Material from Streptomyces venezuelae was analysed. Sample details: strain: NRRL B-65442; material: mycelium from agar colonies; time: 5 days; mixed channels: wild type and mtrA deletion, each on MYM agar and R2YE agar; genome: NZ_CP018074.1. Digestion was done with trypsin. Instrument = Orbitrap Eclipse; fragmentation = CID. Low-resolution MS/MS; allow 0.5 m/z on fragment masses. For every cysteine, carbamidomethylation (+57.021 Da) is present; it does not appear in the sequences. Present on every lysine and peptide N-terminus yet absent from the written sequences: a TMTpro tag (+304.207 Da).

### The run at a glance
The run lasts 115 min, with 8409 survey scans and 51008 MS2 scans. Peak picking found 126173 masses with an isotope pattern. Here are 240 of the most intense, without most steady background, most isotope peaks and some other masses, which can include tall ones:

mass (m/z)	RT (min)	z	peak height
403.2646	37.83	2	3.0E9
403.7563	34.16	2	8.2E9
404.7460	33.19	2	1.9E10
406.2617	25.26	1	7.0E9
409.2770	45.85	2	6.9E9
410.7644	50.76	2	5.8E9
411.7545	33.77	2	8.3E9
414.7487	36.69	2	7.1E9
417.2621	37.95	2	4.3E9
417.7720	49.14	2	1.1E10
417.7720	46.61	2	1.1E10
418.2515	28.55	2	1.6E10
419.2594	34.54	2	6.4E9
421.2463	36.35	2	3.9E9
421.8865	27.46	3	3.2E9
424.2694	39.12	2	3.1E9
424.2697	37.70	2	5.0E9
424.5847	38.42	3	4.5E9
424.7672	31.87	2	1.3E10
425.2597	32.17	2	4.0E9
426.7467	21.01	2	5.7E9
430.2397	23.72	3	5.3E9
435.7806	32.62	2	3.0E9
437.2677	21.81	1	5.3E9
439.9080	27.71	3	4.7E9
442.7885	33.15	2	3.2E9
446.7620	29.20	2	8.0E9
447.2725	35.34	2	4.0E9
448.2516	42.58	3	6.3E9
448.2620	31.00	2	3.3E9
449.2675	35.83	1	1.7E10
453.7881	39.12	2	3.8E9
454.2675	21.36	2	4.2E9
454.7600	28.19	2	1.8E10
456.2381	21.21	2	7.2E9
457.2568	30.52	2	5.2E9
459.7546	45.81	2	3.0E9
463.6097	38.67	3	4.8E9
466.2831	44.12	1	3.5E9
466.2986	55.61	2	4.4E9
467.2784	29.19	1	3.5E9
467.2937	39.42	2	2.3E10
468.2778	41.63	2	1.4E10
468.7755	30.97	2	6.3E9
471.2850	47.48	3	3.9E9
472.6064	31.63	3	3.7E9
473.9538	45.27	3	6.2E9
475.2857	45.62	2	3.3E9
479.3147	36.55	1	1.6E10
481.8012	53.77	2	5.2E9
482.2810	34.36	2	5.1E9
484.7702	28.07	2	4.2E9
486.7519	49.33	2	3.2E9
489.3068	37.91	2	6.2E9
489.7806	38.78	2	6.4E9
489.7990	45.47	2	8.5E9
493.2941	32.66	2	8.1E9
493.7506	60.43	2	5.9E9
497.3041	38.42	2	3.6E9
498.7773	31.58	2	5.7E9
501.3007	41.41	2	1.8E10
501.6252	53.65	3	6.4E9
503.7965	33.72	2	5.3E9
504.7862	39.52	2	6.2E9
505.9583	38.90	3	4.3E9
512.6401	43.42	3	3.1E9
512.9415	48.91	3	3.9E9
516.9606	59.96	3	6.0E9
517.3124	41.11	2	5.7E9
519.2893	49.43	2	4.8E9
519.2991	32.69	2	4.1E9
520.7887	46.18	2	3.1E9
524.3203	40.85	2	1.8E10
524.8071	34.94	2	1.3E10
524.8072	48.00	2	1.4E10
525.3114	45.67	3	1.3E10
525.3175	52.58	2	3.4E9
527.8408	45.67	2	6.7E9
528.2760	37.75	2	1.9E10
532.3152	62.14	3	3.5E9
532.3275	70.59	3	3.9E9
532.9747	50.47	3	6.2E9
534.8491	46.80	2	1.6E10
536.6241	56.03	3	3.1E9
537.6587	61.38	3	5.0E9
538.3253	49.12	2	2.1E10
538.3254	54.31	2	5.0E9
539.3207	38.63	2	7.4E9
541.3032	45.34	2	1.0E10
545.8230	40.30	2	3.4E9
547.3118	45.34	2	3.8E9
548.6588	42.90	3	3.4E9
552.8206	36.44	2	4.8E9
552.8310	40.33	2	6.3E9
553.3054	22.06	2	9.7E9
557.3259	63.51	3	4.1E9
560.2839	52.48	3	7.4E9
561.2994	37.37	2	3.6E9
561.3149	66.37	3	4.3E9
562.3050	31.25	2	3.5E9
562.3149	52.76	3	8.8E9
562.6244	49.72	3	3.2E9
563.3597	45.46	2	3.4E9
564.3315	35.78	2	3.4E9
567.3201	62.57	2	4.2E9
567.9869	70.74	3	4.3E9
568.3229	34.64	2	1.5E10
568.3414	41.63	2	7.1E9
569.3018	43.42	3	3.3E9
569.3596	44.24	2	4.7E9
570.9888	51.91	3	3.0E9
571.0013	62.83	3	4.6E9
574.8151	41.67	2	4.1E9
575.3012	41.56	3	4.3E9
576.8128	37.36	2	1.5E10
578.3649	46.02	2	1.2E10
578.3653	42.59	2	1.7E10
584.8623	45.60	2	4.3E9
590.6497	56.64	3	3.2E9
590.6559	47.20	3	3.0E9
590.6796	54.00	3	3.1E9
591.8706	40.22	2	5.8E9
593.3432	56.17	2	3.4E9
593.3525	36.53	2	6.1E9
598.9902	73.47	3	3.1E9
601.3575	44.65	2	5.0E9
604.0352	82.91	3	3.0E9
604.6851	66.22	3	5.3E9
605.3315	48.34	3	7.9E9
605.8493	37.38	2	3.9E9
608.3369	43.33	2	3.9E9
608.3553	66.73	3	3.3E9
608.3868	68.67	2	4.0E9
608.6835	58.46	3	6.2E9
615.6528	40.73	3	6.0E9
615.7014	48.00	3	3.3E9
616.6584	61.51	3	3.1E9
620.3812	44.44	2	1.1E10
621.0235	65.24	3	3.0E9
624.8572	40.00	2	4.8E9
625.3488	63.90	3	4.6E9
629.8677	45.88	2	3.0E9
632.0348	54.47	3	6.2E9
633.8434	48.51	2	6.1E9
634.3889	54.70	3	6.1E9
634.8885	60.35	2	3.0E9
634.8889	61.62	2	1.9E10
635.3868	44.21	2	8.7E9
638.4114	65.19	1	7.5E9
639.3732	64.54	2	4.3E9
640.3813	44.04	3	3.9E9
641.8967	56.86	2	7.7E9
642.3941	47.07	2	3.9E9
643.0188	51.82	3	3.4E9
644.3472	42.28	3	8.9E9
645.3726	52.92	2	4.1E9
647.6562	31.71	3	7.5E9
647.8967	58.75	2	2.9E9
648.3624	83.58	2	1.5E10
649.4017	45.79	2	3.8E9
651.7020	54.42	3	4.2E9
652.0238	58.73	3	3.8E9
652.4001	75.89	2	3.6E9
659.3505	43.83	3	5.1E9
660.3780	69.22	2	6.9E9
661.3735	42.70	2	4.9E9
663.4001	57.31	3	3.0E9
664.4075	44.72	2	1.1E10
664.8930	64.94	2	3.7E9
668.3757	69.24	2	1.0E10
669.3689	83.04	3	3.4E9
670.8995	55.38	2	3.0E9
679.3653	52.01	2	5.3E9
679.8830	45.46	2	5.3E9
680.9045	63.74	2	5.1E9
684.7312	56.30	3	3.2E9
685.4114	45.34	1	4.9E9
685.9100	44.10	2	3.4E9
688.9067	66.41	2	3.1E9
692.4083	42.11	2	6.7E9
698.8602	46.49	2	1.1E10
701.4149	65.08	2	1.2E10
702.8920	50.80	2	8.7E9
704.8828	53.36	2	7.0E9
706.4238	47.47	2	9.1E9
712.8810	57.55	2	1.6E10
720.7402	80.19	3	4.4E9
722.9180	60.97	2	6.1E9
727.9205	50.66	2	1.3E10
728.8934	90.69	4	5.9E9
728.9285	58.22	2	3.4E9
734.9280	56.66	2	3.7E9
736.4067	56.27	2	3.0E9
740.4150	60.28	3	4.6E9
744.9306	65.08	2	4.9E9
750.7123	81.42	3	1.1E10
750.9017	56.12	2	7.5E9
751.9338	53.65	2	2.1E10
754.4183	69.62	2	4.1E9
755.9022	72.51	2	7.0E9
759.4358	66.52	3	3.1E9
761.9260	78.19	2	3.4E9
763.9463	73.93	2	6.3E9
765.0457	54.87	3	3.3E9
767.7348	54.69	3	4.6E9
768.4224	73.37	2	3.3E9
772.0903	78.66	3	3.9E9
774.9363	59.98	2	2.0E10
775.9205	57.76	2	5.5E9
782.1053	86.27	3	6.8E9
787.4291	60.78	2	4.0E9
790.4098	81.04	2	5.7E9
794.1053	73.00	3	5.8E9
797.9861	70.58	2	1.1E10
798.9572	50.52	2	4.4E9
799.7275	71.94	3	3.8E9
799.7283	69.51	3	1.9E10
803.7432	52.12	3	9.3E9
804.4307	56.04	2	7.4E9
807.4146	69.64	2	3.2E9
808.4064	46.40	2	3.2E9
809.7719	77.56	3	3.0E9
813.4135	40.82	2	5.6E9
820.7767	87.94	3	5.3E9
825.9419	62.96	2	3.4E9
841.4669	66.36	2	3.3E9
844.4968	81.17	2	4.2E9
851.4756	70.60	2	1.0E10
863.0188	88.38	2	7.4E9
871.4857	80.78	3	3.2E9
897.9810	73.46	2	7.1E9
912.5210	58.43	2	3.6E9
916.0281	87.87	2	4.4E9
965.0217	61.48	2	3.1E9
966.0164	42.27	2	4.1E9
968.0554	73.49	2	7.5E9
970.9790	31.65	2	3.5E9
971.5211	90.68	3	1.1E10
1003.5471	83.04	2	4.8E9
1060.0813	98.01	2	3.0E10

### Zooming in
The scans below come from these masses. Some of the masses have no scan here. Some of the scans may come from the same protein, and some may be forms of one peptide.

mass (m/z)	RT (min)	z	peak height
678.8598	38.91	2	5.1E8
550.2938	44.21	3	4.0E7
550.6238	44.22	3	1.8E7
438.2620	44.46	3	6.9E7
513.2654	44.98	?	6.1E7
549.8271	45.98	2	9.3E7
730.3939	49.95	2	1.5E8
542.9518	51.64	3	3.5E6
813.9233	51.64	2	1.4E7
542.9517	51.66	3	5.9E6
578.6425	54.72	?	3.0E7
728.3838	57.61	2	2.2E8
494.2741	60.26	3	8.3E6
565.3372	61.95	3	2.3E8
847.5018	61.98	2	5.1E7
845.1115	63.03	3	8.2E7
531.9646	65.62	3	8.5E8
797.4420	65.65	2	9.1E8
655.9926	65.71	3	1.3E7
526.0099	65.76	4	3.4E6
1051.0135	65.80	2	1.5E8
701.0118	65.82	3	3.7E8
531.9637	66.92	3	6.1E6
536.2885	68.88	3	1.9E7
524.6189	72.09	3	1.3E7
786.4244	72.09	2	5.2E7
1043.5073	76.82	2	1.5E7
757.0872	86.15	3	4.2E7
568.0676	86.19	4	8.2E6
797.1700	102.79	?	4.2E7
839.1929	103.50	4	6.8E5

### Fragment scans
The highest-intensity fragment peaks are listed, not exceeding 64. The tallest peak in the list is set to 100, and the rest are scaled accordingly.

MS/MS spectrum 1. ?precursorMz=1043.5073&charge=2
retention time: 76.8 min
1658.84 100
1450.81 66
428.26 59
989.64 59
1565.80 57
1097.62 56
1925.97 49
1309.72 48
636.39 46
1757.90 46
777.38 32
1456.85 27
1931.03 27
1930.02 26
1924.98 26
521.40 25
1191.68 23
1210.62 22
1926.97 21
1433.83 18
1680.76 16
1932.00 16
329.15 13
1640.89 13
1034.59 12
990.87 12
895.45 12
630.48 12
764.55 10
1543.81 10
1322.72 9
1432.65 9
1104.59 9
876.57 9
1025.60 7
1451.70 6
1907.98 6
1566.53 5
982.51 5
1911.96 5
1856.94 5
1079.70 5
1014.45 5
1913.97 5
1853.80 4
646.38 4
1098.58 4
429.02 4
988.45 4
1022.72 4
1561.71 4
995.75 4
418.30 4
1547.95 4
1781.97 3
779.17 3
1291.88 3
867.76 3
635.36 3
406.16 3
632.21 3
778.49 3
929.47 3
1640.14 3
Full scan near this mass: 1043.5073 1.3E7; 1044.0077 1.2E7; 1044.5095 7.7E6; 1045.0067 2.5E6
Peaks accounted for: y3 (329.15), y4 (428.26), b2 (521.40), y6 (630.48), b3 (636.39), b4 (764.55), y7 (777.38), y7 iso1 (778.49), y8 (876.57), b5 (895.45), b6 (982.51), y9 (989.64), precursor-H2O 2+ (1034.59), b7 (1097.62), b7 iso1 (1098.58), y10 (1104.59), y11 (1191.68), b8 (1210.62), b9 (1309.72), y12 (1322.72), y13-NH3 (1433.83), y13 (1450.81), y13 iso1 (1451.70), b10 (1456.85), b11 (1543.81), y14 (1565.80), b12-H2O (1640.89), b12 (1658.84), y15 (1680.76), b13 (1757.90), b15 (1911.96)
First choice: TN[+0.9840]DQMSDLVFSDVPGR (confidence 0.99)

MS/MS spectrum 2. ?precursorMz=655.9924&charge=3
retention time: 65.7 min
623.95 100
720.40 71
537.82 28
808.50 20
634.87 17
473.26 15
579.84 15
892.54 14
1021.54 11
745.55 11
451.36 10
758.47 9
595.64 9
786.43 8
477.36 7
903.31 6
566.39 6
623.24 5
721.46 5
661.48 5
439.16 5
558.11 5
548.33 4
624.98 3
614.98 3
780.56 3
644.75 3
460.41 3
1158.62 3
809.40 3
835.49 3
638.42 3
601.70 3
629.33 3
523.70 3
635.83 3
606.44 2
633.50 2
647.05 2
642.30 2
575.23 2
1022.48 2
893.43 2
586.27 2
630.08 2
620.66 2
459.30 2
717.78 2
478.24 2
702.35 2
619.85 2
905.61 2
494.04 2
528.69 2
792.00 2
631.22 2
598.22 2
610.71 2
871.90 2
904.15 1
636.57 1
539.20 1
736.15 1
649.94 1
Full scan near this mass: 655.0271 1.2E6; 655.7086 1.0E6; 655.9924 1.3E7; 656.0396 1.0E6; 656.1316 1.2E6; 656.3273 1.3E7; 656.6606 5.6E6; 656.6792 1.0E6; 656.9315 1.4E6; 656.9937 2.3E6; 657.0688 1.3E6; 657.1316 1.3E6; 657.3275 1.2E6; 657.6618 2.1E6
Peaks accounted for: y3 (451.36), b6 2+ (473.26), b2 (477.36), b2 iso1 (478.24), b7 2+ (537.82), y10 2+ (579.84), y5-NH3 (606.44), b9 2+ (623.95), a4 (633.50), b4 (661.48), y6 (720.40), y6 iso1 (721.46), y13 2+ (745.55), b12 2+ (758.47), a5 (780.56), b5 (808.50), b5 iso1 (809.40), y7 (835.49), y8 (892.54), y8 iso1 (893.43), y9 (1021.54), y9 iso1 (1022.48), y10 (1158.62)
First choice: GDALFHEGDPGDRLY (confidence 0.99)

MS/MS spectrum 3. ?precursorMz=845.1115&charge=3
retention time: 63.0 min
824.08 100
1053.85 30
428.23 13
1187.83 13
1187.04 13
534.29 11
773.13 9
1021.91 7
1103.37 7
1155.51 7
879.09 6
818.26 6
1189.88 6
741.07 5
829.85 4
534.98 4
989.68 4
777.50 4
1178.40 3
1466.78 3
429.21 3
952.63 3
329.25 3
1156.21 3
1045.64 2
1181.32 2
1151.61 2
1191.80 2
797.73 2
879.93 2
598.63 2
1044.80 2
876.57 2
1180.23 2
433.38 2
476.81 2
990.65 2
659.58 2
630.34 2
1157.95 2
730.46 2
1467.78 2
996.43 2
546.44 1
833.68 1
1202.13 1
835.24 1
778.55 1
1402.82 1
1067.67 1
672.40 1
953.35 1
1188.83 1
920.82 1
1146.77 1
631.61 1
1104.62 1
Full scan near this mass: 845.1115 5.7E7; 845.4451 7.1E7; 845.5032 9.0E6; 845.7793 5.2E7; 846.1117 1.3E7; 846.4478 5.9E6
Against scan 1, the neutral mass is about 447.31 Da heavier. Shared peaks include that scan's y3, y4, y7, y8, y9, y10 and y11.
Peaks accounted for: y3 (329.25), y4 (428.23), y4 iso1 (429.21), b4 2+ (534.29), b8 2+ (773.13), y7 (777.50), y7 iso1 (778.55), y8 (876.57), b10 2+ (879.09), b3 (952.63), y9 (989.68), y9 iso1 (990.65), b13 2+ (1053.85), b14 2+ (1103.37), y10 (1104.62), b15 2+ (1151.61), y11 (1191.80), y13 (1466.78), y13 iso1 (1467.78)
First choice: KTNDQM[+15.9949]SDLVFSDVPGR (confidence 0.99)

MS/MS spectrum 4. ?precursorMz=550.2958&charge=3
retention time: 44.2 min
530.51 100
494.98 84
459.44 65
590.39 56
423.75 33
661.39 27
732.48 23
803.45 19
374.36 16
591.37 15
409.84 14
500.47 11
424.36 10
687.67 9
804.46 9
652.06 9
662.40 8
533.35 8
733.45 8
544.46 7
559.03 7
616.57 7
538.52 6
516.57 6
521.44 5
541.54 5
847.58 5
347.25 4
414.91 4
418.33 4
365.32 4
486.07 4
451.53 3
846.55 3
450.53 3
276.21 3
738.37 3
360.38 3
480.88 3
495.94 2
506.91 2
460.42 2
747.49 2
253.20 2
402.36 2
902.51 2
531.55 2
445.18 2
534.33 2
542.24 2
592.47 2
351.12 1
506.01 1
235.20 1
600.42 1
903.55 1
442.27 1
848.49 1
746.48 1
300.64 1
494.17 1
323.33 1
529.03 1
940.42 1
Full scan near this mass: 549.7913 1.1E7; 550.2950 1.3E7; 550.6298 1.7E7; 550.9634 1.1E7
Peaks accounted for: y2 (276.21), y3 (347.25), b4 2+ (374.36), y9 2+ (402.36), y4 (418.33), b5 2+ (423.75), b6 2+ (459.44), b7 2+ (494.98), b8 2+ (530.51), y5 (533.35), y5 iso1 (534.33), b9 2+ (559.03), y6 (590.39), y6 iso1 (591.37), b10 2+ (616.57), b11 2+ (652.06), y7 (661.39), y7 iso1 (662.40), b12 2+ (687.67), y8 (732.48), y8 iso1 (733.45), b4 (747.49), y9 (803.45), y9 iso1 (804.46), b5 (846.55), y10 (902.51), y10 iso1 (903.55)
First choice: HGTFVAAAGDAATR (confidence 0.99)

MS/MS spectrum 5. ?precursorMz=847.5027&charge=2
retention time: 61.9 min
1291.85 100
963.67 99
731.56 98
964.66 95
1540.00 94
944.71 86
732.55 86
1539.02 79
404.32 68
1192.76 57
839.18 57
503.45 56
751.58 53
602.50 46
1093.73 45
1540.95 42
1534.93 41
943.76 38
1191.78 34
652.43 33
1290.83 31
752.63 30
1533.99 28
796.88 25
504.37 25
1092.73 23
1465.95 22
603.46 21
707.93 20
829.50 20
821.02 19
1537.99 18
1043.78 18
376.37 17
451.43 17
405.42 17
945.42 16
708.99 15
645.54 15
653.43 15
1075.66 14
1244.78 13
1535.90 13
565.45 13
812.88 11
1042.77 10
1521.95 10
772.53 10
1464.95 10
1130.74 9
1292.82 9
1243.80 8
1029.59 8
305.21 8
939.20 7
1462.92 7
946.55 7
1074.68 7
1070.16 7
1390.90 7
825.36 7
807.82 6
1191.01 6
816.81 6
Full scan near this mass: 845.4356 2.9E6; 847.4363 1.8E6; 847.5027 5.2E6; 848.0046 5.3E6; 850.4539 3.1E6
Peaks accounted for: a1 (376.37), b1 (404.32), b1 iso1 (405.42), y1 (451.43), b2 (503.45), b2 iso1 (504.37), y2 (565.45), b3 (602.50), b3 iso1 (603.46), y3 (652.43), y3 iso1 (653.43), b4 (731.56), y4 (751.58), y4 iso1 (752.63), b6 (943.76), y6 (963.67), b7 (1042.77), y7-H2O (1074.68), y7-NH3 (1075.66), y7 (1092.73), y8 (1191.78), b9 (1243.80), y9 (1290.83)
First choice: VVVEPDVSNK (confidence 0.99)

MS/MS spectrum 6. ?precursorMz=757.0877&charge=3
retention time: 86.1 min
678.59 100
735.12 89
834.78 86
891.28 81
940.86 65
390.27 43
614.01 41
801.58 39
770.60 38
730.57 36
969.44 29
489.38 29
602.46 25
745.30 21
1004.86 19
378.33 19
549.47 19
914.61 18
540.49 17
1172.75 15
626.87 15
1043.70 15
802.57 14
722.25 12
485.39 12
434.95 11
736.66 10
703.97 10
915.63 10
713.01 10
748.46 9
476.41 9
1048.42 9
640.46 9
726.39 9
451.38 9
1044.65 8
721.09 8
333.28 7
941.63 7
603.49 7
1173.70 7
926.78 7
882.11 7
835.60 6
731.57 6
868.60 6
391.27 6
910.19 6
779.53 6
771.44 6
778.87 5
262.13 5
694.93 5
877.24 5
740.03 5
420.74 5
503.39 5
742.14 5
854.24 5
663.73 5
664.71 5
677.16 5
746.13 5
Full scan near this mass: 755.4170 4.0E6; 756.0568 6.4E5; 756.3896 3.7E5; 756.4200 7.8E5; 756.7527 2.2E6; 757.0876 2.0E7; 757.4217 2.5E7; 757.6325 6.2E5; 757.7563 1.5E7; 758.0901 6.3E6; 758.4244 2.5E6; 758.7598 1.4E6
Peaks accounted for: y2 (262.13), y3 (333.28), b4 2+ (378.33), y4 (390.27), y4 iso1 (391.27), b5 2+ (434.95), b2-H2O or b6 2+ (485.39), y5 (489.38), b2 (503.39), b7 2+ (549.47), y6 (602.46), y6 iso1 (603.49), b8 2+ (614.01), b3 (640.46), b9 2+ (678.59), y7 (730.57), y7 iso1 (731.57), b10 2+ (735.12), b11 2+ (770.60), y8 (801.58), y8 iso1 (802.57), b12 2+ (834.78), b5 (868.60), b13-H2O 2+ (882.11), b13 2+ (891.28), y9 (914.61), y9 iso1 (915.63), b14 2+ (940.86), b15 2+ (969.44), b16 2+ (1004.86), y10 (1043.70), y10 iso1 (1044.65), b17 2+ (1048.42), y11 (1172.75), y11 iso1 (1173.70)
First choice: VVHDLTQEELAQLVGASR (confidence 0.99)

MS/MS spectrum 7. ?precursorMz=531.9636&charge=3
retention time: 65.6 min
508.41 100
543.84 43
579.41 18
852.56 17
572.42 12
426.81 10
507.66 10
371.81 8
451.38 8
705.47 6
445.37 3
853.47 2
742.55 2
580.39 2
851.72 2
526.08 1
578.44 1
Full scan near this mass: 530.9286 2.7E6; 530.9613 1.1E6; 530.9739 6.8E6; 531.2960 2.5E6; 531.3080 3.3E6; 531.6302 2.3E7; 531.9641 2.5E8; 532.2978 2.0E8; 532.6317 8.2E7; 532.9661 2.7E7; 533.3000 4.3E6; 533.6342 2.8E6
Peaks accounted for: y4 2+ (371.81), b5 2+ (426.81), y5 2+ (445.37), y1 (451.38), y2 (508.41), b7 2+ (543.84), b8 2+ (572.42), y3 (579.41), y3 iso1 (580.39), b4 (705.47), y4 (742.55), b5 (852.56), b5 iso1 (853.47)
First choice: DADVFYAGK (confidence 0.99)

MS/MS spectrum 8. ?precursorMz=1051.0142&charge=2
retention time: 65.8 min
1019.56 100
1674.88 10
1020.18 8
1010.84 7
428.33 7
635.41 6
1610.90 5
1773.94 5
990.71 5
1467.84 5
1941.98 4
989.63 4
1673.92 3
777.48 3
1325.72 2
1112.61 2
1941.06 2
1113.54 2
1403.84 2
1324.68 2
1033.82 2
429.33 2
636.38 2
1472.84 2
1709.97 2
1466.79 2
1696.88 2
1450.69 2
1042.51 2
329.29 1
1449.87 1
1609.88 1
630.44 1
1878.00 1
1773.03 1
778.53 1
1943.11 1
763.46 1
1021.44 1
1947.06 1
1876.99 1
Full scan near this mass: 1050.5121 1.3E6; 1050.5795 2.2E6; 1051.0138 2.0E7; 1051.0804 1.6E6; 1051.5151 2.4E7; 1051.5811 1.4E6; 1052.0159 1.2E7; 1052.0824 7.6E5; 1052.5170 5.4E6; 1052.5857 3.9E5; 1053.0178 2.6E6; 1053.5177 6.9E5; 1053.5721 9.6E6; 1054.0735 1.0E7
Compared with scan 3, this peptide measures about 432.30 Da lighter. Recurring here: that scan's y3, y4, y7 and y9.
Peaks accounted for: y3 (329.29), y4 (428.33), y4 iso1 (429.33), y6 (630.44), b3 (635.41), b3 iso1 (636.38), b4 (763.46), y7 (777.48), y7 iso1 (778.53), y9 (989.63), b7 (1112.61), b9 (1324.68), b12 (1673.92)
First choice: TNDQM[+15.9949]SDLVFSDVPGR (confidence 0.90)

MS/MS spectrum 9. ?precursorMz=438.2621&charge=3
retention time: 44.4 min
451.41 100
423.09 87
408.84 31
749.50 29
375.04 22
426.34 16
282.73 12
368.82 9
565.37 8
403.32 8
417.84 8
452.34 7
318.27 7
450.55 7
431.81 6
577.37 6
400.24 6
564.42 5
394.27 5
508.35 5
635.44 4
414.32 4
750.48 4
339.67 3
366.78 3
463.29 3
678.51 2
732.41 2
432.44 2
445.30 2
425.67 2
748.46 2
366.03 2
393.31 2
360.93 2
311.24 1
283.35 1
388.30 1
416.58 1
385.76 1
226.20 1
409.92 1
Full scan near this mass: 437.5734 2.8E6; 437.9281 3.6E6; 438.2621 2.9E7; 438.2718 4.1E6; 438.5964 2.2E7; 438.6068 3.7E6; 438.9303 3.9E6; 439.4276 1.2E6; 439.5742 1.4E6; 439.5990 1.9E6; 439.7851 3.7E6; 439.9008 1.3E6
Peaks accounted for: b3 2+ (282.73), y4 2+ (375.04), b5-H2O 2+ (394.27), b5 2+ (403.32), b6-H2O 2+ (423.09), b6 2+ (431.81), y1 (451.41), y1 iso1 (452.34), y2 (508.35), b3 (564.42), y4 (749.50), y4 iso1 (750.48)
First choice: SGDLQGK (confidence 0.70); alternatively something unlisted (confidence 0.30)

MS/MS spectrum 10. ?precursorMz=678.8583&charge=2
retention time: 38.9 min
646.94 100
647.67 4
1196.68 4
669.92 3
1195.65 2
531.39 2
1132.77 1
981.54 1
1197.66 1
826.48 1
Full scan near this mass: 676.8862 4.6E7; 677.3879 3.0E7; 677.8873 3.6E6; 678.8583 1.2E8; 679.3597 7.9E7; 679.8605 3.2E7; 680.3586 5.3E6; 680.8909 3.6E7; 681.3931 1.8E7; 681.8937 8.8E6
Peaks accounted for: precursor-H2O 2+ (669.92), b5 (826.48)
First choice: ASM[+15.9949]SEATLAR (confidence 0.60); alternatively something unlisted (confidence 0.40)

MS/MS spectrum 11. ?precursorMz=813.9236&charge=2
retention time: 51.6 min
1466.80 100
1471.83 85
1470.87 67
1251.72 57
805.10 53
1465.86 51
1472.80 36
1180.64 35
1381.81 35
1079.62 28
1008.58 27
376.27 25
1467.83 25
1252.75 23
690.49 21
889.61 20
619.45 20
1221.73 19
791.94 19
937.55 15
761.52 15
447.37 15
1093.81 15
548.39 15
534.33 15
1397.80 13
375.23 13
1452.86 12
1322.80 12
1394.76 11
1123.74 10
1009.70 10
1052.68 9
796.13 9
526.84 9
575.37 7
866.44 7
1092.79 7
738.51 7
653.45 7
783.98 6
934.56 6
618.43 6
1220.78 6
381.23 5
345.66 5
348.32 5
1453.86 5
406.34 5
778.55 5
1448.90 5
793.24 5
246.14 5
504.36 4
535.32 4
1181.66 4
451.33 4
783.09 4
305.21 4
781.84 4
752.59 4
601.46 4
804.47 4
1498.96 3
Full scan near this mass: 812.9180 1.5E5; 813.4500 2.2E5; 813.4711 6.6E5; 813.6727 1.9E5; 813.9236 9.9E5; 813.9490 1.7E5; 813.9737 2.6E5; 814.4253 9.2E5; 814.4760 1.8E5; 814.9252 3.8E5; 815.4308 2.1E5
Peaks accounted for: y2 (246.14), a1 (348.32), y3 (375.23), b1 (376.27), b2 (447.37), y4 (504.36), b3 (548.39), y5 (575.37), b4-H2O (601.46), b4 (619.45), b5 (690.49), y6 (738.51), b6 (761.52), precursor-H2O 2+ (805.10), y7 (866.44), b7 (889.61), y8 (937.55), y9 (1008.58), y9 iso1 (1009.70), b8 (1052.68), y10 (1079.62), b9 (1123.74), y11 (1180.64), y11 iso1 (1181.66), y12 (1251.72), b10 (1252.75), b11 (1381.81), b12 (1452.86), b12 iso1 (1453.86)
First choice: AATAAAQYAEEAR (confidence 0.99)

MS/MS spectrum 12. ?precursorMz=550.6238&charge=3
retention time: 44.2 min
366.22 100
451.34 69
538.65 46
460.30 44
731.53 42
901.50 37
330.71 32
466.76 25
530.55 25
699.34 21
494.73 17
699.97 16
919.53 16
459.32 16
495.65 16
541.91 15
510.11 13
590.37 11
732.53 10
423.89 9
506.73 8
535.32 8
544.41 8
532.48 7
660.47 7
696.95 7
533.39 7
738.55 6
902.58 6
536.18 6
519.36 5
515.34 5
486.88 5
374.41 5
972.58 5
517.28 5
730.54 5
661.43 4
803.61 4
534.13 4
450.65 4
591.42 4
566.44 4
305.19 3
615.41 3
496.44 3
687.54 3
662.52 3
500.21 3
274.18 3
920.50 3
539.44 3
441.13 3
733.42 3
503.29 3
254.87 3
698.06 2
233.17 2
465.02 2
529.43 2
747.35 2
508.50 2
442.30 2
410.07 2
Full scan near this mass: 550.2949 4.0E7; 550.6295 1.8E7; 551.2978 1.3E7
Peaks accounted for: b5 2+ (423.89), b6 2+ (459.32), b7 2+ (494.73), b8 2+ (530.55), y6 (590.37), y6 iso1 (591.42), b12 2+ (687.54), b4 (747.35)
First choice: HGTFVAAAGDAATR via the M+1 peak (confidence 0.90)

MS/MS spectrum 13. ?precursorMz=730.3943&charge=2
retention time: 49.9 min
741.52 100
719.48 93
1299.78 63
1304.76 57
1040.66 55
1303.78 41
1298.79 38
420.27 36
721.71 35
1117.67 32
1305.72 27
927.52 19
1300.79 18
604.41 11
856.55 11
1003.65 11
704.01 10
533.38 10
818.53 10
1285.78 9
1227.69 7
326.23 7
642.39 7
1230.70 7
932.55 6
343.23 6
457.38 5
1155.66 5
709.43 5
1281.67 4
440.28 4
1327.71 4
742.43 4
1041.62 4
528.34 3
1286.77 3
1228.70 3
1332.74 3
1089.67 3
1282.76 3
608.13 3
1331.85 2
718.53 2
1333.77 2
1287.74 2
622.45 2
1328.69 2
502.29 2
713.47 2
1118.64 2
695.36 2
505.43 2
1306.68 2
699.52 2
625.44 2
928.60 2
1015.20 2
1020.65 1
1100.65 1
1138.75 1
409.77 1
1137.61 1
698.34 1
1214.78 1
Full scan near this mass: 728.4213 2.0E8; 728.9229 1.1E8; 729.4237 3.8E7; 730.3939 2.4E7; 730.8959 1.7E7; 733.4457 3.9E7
Peaks accounted for: y3-NH3 (326.23), y3 (343.23), b1 (420.27), y4-NH3 (440.28), y4 (457.38), a2 (505.43), y5 (528.34), b2 (533.38), b3 (604.41), y6 (642.39), b4 (719.48), precursor-H2O 2+ (721.71), y7 (741.52), y7 iso1 (742.43), b5 (818.53), y8 (856.55), y9 (927.52), y9 iso1 (928.60), b6 (932.55), b7 (1003.65), y10 (1040.66), y10 iso1 (1041.62), a8 (1089.67), b8-NH3 (1100.65), b8 (1117.67), b8 iso1 (1118.64), b9 (1214.78), b10 (1285.78), b10 iso1 (1286.77)
First choice: DLADVNANPAR (confidence 0.50); alternatively DIADVNANPAR (confidence 0.50)
Mass alone cannot separate the I and L versions.

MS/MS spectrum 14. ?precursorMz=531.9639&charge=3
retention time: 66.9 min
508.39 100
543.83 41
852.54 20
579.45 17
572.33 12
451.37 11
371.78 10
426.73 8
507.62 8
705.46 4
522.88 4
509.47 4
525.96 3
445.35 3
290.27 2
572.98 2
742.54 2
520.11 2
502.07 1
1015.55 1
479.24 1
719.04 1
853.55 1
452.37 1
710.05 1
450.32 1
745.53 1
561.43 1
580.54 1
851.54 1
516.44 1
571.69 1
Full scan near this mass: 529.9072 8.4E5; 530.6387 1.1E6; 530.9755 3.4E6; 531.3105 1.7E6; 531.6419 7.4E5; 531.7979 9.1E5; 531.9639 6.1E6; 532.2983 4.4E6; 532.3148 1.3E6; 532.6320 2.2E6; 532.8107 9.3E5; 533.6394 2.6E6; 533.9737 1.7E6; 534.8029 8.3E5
Same precursor as scan 7. Recurring here: that scan's b7 2+, b8 2+, y1, y2, y3, y4, y4 2+ and y5 2+.
Peaks accounted for: y3 2+ (290.27), y4 2+ (371.78), b5 2+ (426.73), y5 2+ (445.35), y1 (451.37), y1 iso1 (452.37), y2 (508.39), y2 iso1 (509.47), precursor-H2O 3+ (525.96), b7 2+ (543.83), b8 2+ (572.33), y3 (579.45), y3 iso1 (580.54), b4 (705.46), y4 (742.54), b5 (852.54), b5 iso1 (853.55), b6 (1015.55)
First choice: DADVFYAGK (confidence 0.99)

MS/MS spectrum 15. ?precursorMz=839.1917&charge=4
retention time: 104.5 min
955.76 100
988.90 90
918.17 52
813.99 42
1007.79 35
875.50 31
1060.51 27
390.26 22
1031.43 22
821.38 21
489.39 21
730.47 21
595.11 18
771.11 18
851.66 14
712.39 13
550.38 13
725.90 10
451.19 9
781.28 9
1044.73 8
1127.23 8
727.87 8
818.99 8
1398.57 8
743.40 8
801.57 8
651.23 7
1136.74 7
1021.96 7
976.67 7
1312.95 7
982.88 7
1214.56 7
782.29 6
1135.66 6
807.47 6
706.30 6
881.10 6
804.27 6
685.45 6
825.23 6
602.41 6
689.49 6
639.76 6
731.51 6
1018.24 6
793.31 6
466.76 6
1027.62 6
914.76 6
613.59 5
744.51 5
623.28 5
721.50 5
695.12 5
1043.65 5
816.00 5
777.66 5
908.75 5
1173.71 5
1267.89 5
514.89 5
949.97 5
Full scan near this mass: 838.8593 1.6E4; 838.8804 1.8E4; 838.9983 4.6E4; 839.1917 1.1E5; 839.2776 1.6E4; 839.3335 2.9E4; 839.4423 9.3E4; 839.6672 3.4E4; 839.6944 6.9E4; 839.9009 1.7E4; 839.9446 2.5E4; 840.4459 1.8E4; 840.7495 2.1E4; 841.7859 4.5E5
Peaks accounted for: y4 (390.26), y5 (489.39), y6 (602.41), y7-H2O (712.39), y7 (730.47), y7 iso1 (731.51), b18 3+ (771.11), y8 (801.57), b19 3+ (813.99), b20 3+ (851.66), b21 3+ (875.50), y9 (914.76), b22 3+ (918.17), b23 3+ (955.76), b15 2+ (976.67), b24 3+ (988.90), b25 3+ (1007.79), b26 3+ (1031.43), y10 (1043.65), b27 3+ (1060.51), y21 2+ (1136.74)
First choice: FGVQSEEGIHVVHDLTQEELAQLVGASR via the M+1 peak (confidence 0.98)

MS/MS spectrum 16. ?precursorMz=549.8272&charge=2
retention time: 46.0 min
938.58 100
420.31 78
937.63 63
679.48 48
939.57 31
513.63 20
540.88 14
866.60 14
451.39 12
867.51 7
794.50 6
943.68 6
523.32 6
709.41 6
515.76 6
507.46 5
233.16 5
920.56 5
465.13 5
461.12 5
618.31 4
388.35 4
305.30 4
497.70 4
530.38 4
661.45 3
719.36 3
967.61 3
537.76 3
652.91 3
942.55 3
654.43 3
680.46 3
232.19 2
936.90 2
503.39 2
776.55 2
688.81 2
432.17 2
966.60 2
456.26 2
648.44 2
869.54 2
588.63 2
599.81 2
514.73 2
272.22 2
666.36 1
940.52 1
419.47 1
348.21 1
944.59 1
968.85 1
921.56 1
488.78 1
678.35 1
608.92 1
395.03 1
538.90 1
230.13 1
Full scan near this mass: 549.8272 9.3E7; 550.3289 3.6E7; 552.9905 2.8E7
Peaks accounted for: no assignments
First choice: no peptide assigned

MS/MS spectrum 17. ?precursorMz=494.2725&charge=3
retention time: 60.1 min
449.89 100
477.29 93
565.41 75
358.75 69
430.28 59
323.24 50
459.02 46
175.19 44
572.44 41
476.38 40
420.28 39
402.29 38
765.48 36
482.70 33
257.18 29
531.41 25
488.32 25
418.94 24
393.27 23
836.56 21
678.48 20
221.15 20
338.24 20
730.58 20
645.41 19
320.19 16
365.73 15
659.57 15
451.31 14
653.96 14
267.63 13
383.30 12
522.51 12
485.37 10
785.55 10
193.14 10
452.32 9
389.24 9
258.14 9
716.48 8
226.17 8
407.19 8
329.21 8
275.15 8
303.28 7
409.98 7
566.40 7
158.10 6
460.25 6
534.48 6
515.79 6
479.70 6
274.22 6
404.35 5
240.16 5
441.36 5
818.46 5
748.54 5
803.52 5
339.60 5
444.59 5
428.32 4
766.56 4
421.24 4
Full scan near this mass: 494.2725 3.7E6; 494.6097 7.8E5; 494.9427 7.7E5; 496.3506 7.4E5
Peaks accounted for: y1 (175.19), y3 2+ (226.17), y2-H2O (320.19), y2 (338.24), y6 2+ (383.30), b5-H2O 2+ (393.27), b5 2+ (402.29), y7 2+ (418.94), b1 (420.28), b1 iso1 (421.24), b6-H2O 2+ (449.89), y3 (451.31), b6 2+ (459.02), y8 2+ (482.70), precursor-H2O 3+ (488.32), b7 2+ (515.79), y9-H2O 2+ (522.51), y9 2+ (531.41), y4 (565.41), y4 iso1 (566.40), b8 2+ (572.44), b3 (645.41), b9 2+ (653.96), y5 (678.48), b4 (716.48), y6 (765.48), y6 iso1 (766.56), b5 (803.52), y7-H2O (818.46), y7 (836.56)
First choice: DPQASLNLYR (confidence 0.99)

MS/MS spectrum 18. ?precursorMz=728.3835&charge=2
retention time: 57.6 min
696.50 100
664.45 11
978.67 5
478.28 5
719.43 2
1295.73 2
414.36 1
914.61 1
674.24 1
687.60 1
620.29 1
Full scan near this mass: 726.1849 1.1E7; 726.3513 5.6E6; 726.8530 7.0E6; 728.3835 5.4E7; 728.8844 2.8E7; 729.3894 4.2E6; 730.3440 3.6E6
Peaks accounted for: y4 (478.28), precursor-H2O 2+ (719.43), b7 (978.67)
First choice: AGLGM[+15.9949]LDGM[+15.9949]VR (confidence 0.60); alternatively something unlisted (confidence 0.40)

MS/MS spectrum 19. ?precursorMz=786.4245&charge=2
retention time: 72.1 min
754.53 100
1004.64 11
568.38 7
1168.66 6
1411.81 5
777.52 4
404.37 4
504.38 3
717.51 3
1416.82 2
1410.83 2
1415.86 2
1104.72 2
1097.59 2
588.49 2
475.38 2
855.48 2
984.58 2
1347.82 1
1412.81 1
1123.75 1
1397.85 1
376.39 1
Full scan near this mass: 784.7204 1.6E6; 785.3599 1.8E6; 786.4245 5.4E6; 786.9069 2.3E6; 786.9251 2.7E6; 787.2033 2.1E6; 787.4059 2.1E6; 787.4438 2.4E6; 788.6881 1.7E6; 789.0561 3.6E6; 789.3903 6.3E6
Peaks accounted for: a1 (376.39), b1 (404.37), b2 (475.38), y4 (568.38), b3 (588.49), b4 (717.51), y6 (754.53), precursor-H2O 2+ (777.52), y8 (984.58), b7 (1004.64), y10 (1168.66), b10 (1397.85)
First choice: VALETADFM[+15.9949]VR (confidence 0.99)

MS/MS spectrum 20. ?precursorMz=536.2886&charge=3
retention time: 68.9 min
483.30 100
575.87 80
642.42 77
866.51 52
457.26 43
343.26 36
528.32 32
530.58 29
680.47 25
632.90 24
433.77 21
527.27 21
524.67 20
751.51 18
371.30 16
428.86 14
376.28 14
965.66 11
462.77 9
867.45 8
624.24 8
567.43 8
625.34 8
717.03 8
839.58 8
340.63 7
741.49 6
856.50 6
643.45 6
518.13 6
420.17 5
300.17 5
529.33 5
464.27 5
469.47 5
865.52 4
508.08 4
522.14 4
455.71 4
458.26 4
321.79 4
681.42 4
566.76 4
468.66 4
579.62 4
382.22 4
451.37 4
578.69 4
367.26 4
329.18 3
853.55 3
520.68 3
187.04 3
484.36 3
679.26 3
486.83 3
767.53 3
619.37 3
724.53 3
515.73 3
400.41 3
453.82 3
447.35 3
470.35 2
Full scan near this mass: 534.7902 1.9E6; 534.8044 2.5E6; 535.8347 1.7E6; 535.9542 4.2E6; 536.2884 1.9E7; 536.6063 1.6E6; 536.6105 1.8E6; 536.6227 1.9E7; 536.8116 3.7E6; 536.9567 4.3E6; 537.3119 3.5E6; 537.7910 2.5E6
Peaks accounted for: y6 2+ (321.79), y3 (343.26), y7 2+ (371.30), b4 2+ (376.28), y8 2+ (428.86), b5 2+ (433.77), y4 (457.26), y4 iso1 (458.26), y9 2+ (464.27), b6 2+ (483.30), y5 (528.32), y5 iso1 (529.33), precursor-H2O 3+ (530.58), b2 (567.43), b8 2+ (575.87), b9 2+ (632.90), y6 (642.42), y6 iso1 (643.45), b3 (680.47), b11 2+ (717.03), y7 (741.49), b4 (751.51), y8 (856.50), b5 (866.51), b5 iso1 (867.45), b6 (965.66)
First choice: FDLADVNANPAR (confidence 0.50); alternatively FDIADVNANPAR (confidence 0.50)
Mass alone cannot separate the I and L versions.

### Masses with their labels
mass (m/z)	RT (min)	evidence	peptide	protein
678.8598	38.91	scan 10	ASM[+15.9949]SEATLAR (uncertain)	CRP-like cAMP-activated global transcriptional regulator (A0A5P2A985), if the peptide is right
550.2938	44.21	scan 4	HGTFVAAAGDAATR	GntR family transcriptional regulator (A0A5P2AXU1)
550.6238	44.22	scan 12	HGTFVAAAGDAATR via the M+1 peak	GntR family transcriptional regulator (A0A5P2AXU1)
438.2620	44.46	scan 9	SGDLQGK (uncertain)	-
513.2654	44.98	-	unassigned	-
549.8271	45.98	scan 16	unassigned	-
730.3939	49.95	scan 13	DLADVNANPAR (I or L uncertain)	gltX
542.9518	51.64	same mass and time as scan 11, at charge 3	AATAAAQYAEEAR	GntR family transcriptional regulator (A0A5P2AXU1)
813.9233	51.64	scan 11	AATAAAQYAEEAR	GntR family transcriptional regulator (A0A5P2AXU1)
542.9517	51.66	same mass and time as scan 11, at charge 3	AATAAAQYAEEAR	GntR family transcriptional regulator (A0A5P2AXU1)
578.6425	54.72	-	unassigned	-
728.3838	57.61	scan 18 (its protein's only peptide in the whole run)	AGLGM[+15.9949]LDGM[+15.9949]VR (uncertain)	upp, if the peptide is right (rests on one peptide)
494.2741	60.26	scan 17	DPQASLNLYR	gltX
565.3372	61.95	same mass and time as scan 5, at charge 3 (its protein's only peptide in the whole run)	VVVEPDVSNK	Lysine N-acyltransferase MbtK (A0A5P2AX11) (rests on one peptide)
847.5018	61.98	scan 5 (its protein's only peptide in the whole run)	VVVEPDVSNK	Lysine N-acyltransferase MbtK (A0A5P2AX11) (rests on one peptide)
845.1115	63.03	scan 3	KTNDQM[+15.9949]SDLVFSDVPGR	CRP-like cAMP-activated global transcriptional regulator (A0A5P2A985)
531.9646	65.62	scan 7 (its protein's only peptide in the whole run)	DADVFYAGK	lysA (rests on one peptide)
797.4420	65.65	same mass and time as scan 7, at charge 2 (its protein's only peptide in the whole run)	DADVFYAGK	lysA (rests on one peptide)
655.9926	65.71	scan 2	GDALFHEGDPGDRLY	CRP-like cAMP-activated global transcriptional regulator (A0A5P2A985)
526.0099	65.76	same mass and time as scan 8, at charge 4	TNDQM[+15.9949]SDLVFSDVPGR	CRP-like cAMP-activated global transcriptional regulator (A0A5P2A985)
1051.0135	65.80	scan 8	TNDQM[+15.9949]SDLVFSDVPGR	CRP-like cAMP-activated global transcriptional regulator (A0A5P2A985)
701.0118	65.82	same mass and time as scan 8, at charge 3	TNDQM[+15.9949]SDLVFSDVPGR	CRP-like cAMP-activated global transcriptional regulator (A0A5P2A985)
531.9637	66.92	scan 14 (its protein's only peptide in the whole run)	DADVFYAGK	lysA (rests on one peptide)
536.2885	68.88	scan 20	FDLADVNANPAR (I or L uncertain)	gltX
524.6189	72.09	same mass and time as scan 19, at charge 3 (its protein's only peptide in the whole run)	VALETADFM[+15.9949]VR	Spermatogenesis-associated protein 20-like TRX domain-containing protein (A0A5P2D3X4) (rests on one peptide)
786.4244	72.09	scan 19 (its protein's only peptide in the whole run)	VALETADFM[+15.9949]VR	Spermatogenesis-associated protein 20-like TRX domain-containing protein (A0A5P2D3X4) (rests on one peptide)
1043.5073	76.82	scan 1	TN[+0.9840]DQMSDLVFSDVPGR	CRP-like cAMP-activated global transcriptional regulator (A0A5P2A985)
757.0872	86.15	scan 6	VVHDLTQEELAQLVGASR	CRP-like cAMP-activated global transcriptional regulator (A0A5P2A985)
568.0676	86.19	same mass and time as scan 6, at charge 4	VVHDLTQEELAQLVGASR	CRP-like cAMP-activated global transcriptional regulator (A0A5P2A985)
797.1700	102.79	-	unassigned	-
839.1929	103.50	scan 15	FGVQSEEGIHVVHDLTQEELAQLVGASR via the M+1 peak	CRP-like cAMP-activated global transcriptional regulator (A0A5P2A985)

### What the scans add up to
- Scans 1, 2, 3, 6, 8 and 15: 5 peptides of CRP-like cAMP-activated global transcriptional regulator (DEJ46_21505, A0A5P2A985). These scans cover residues 34-48, 133-149 and 161-188 of its 224 residues. Scan 10 may belong here too.
- Scans 4, 11 and 12: 2 peptides of GntR family transcriptional regulator (DEJ46_31320, A0A5P2AXU1). These scans cover residues 74-87 and 89-101 of its 124 residues.
- Scans 13, 17 and 20: 3 peptides of Glutamate--tRNA ligase (gltX, A0A5P2BGU4). These scans cover residues 263-272 and 308-319 of its 492 residues.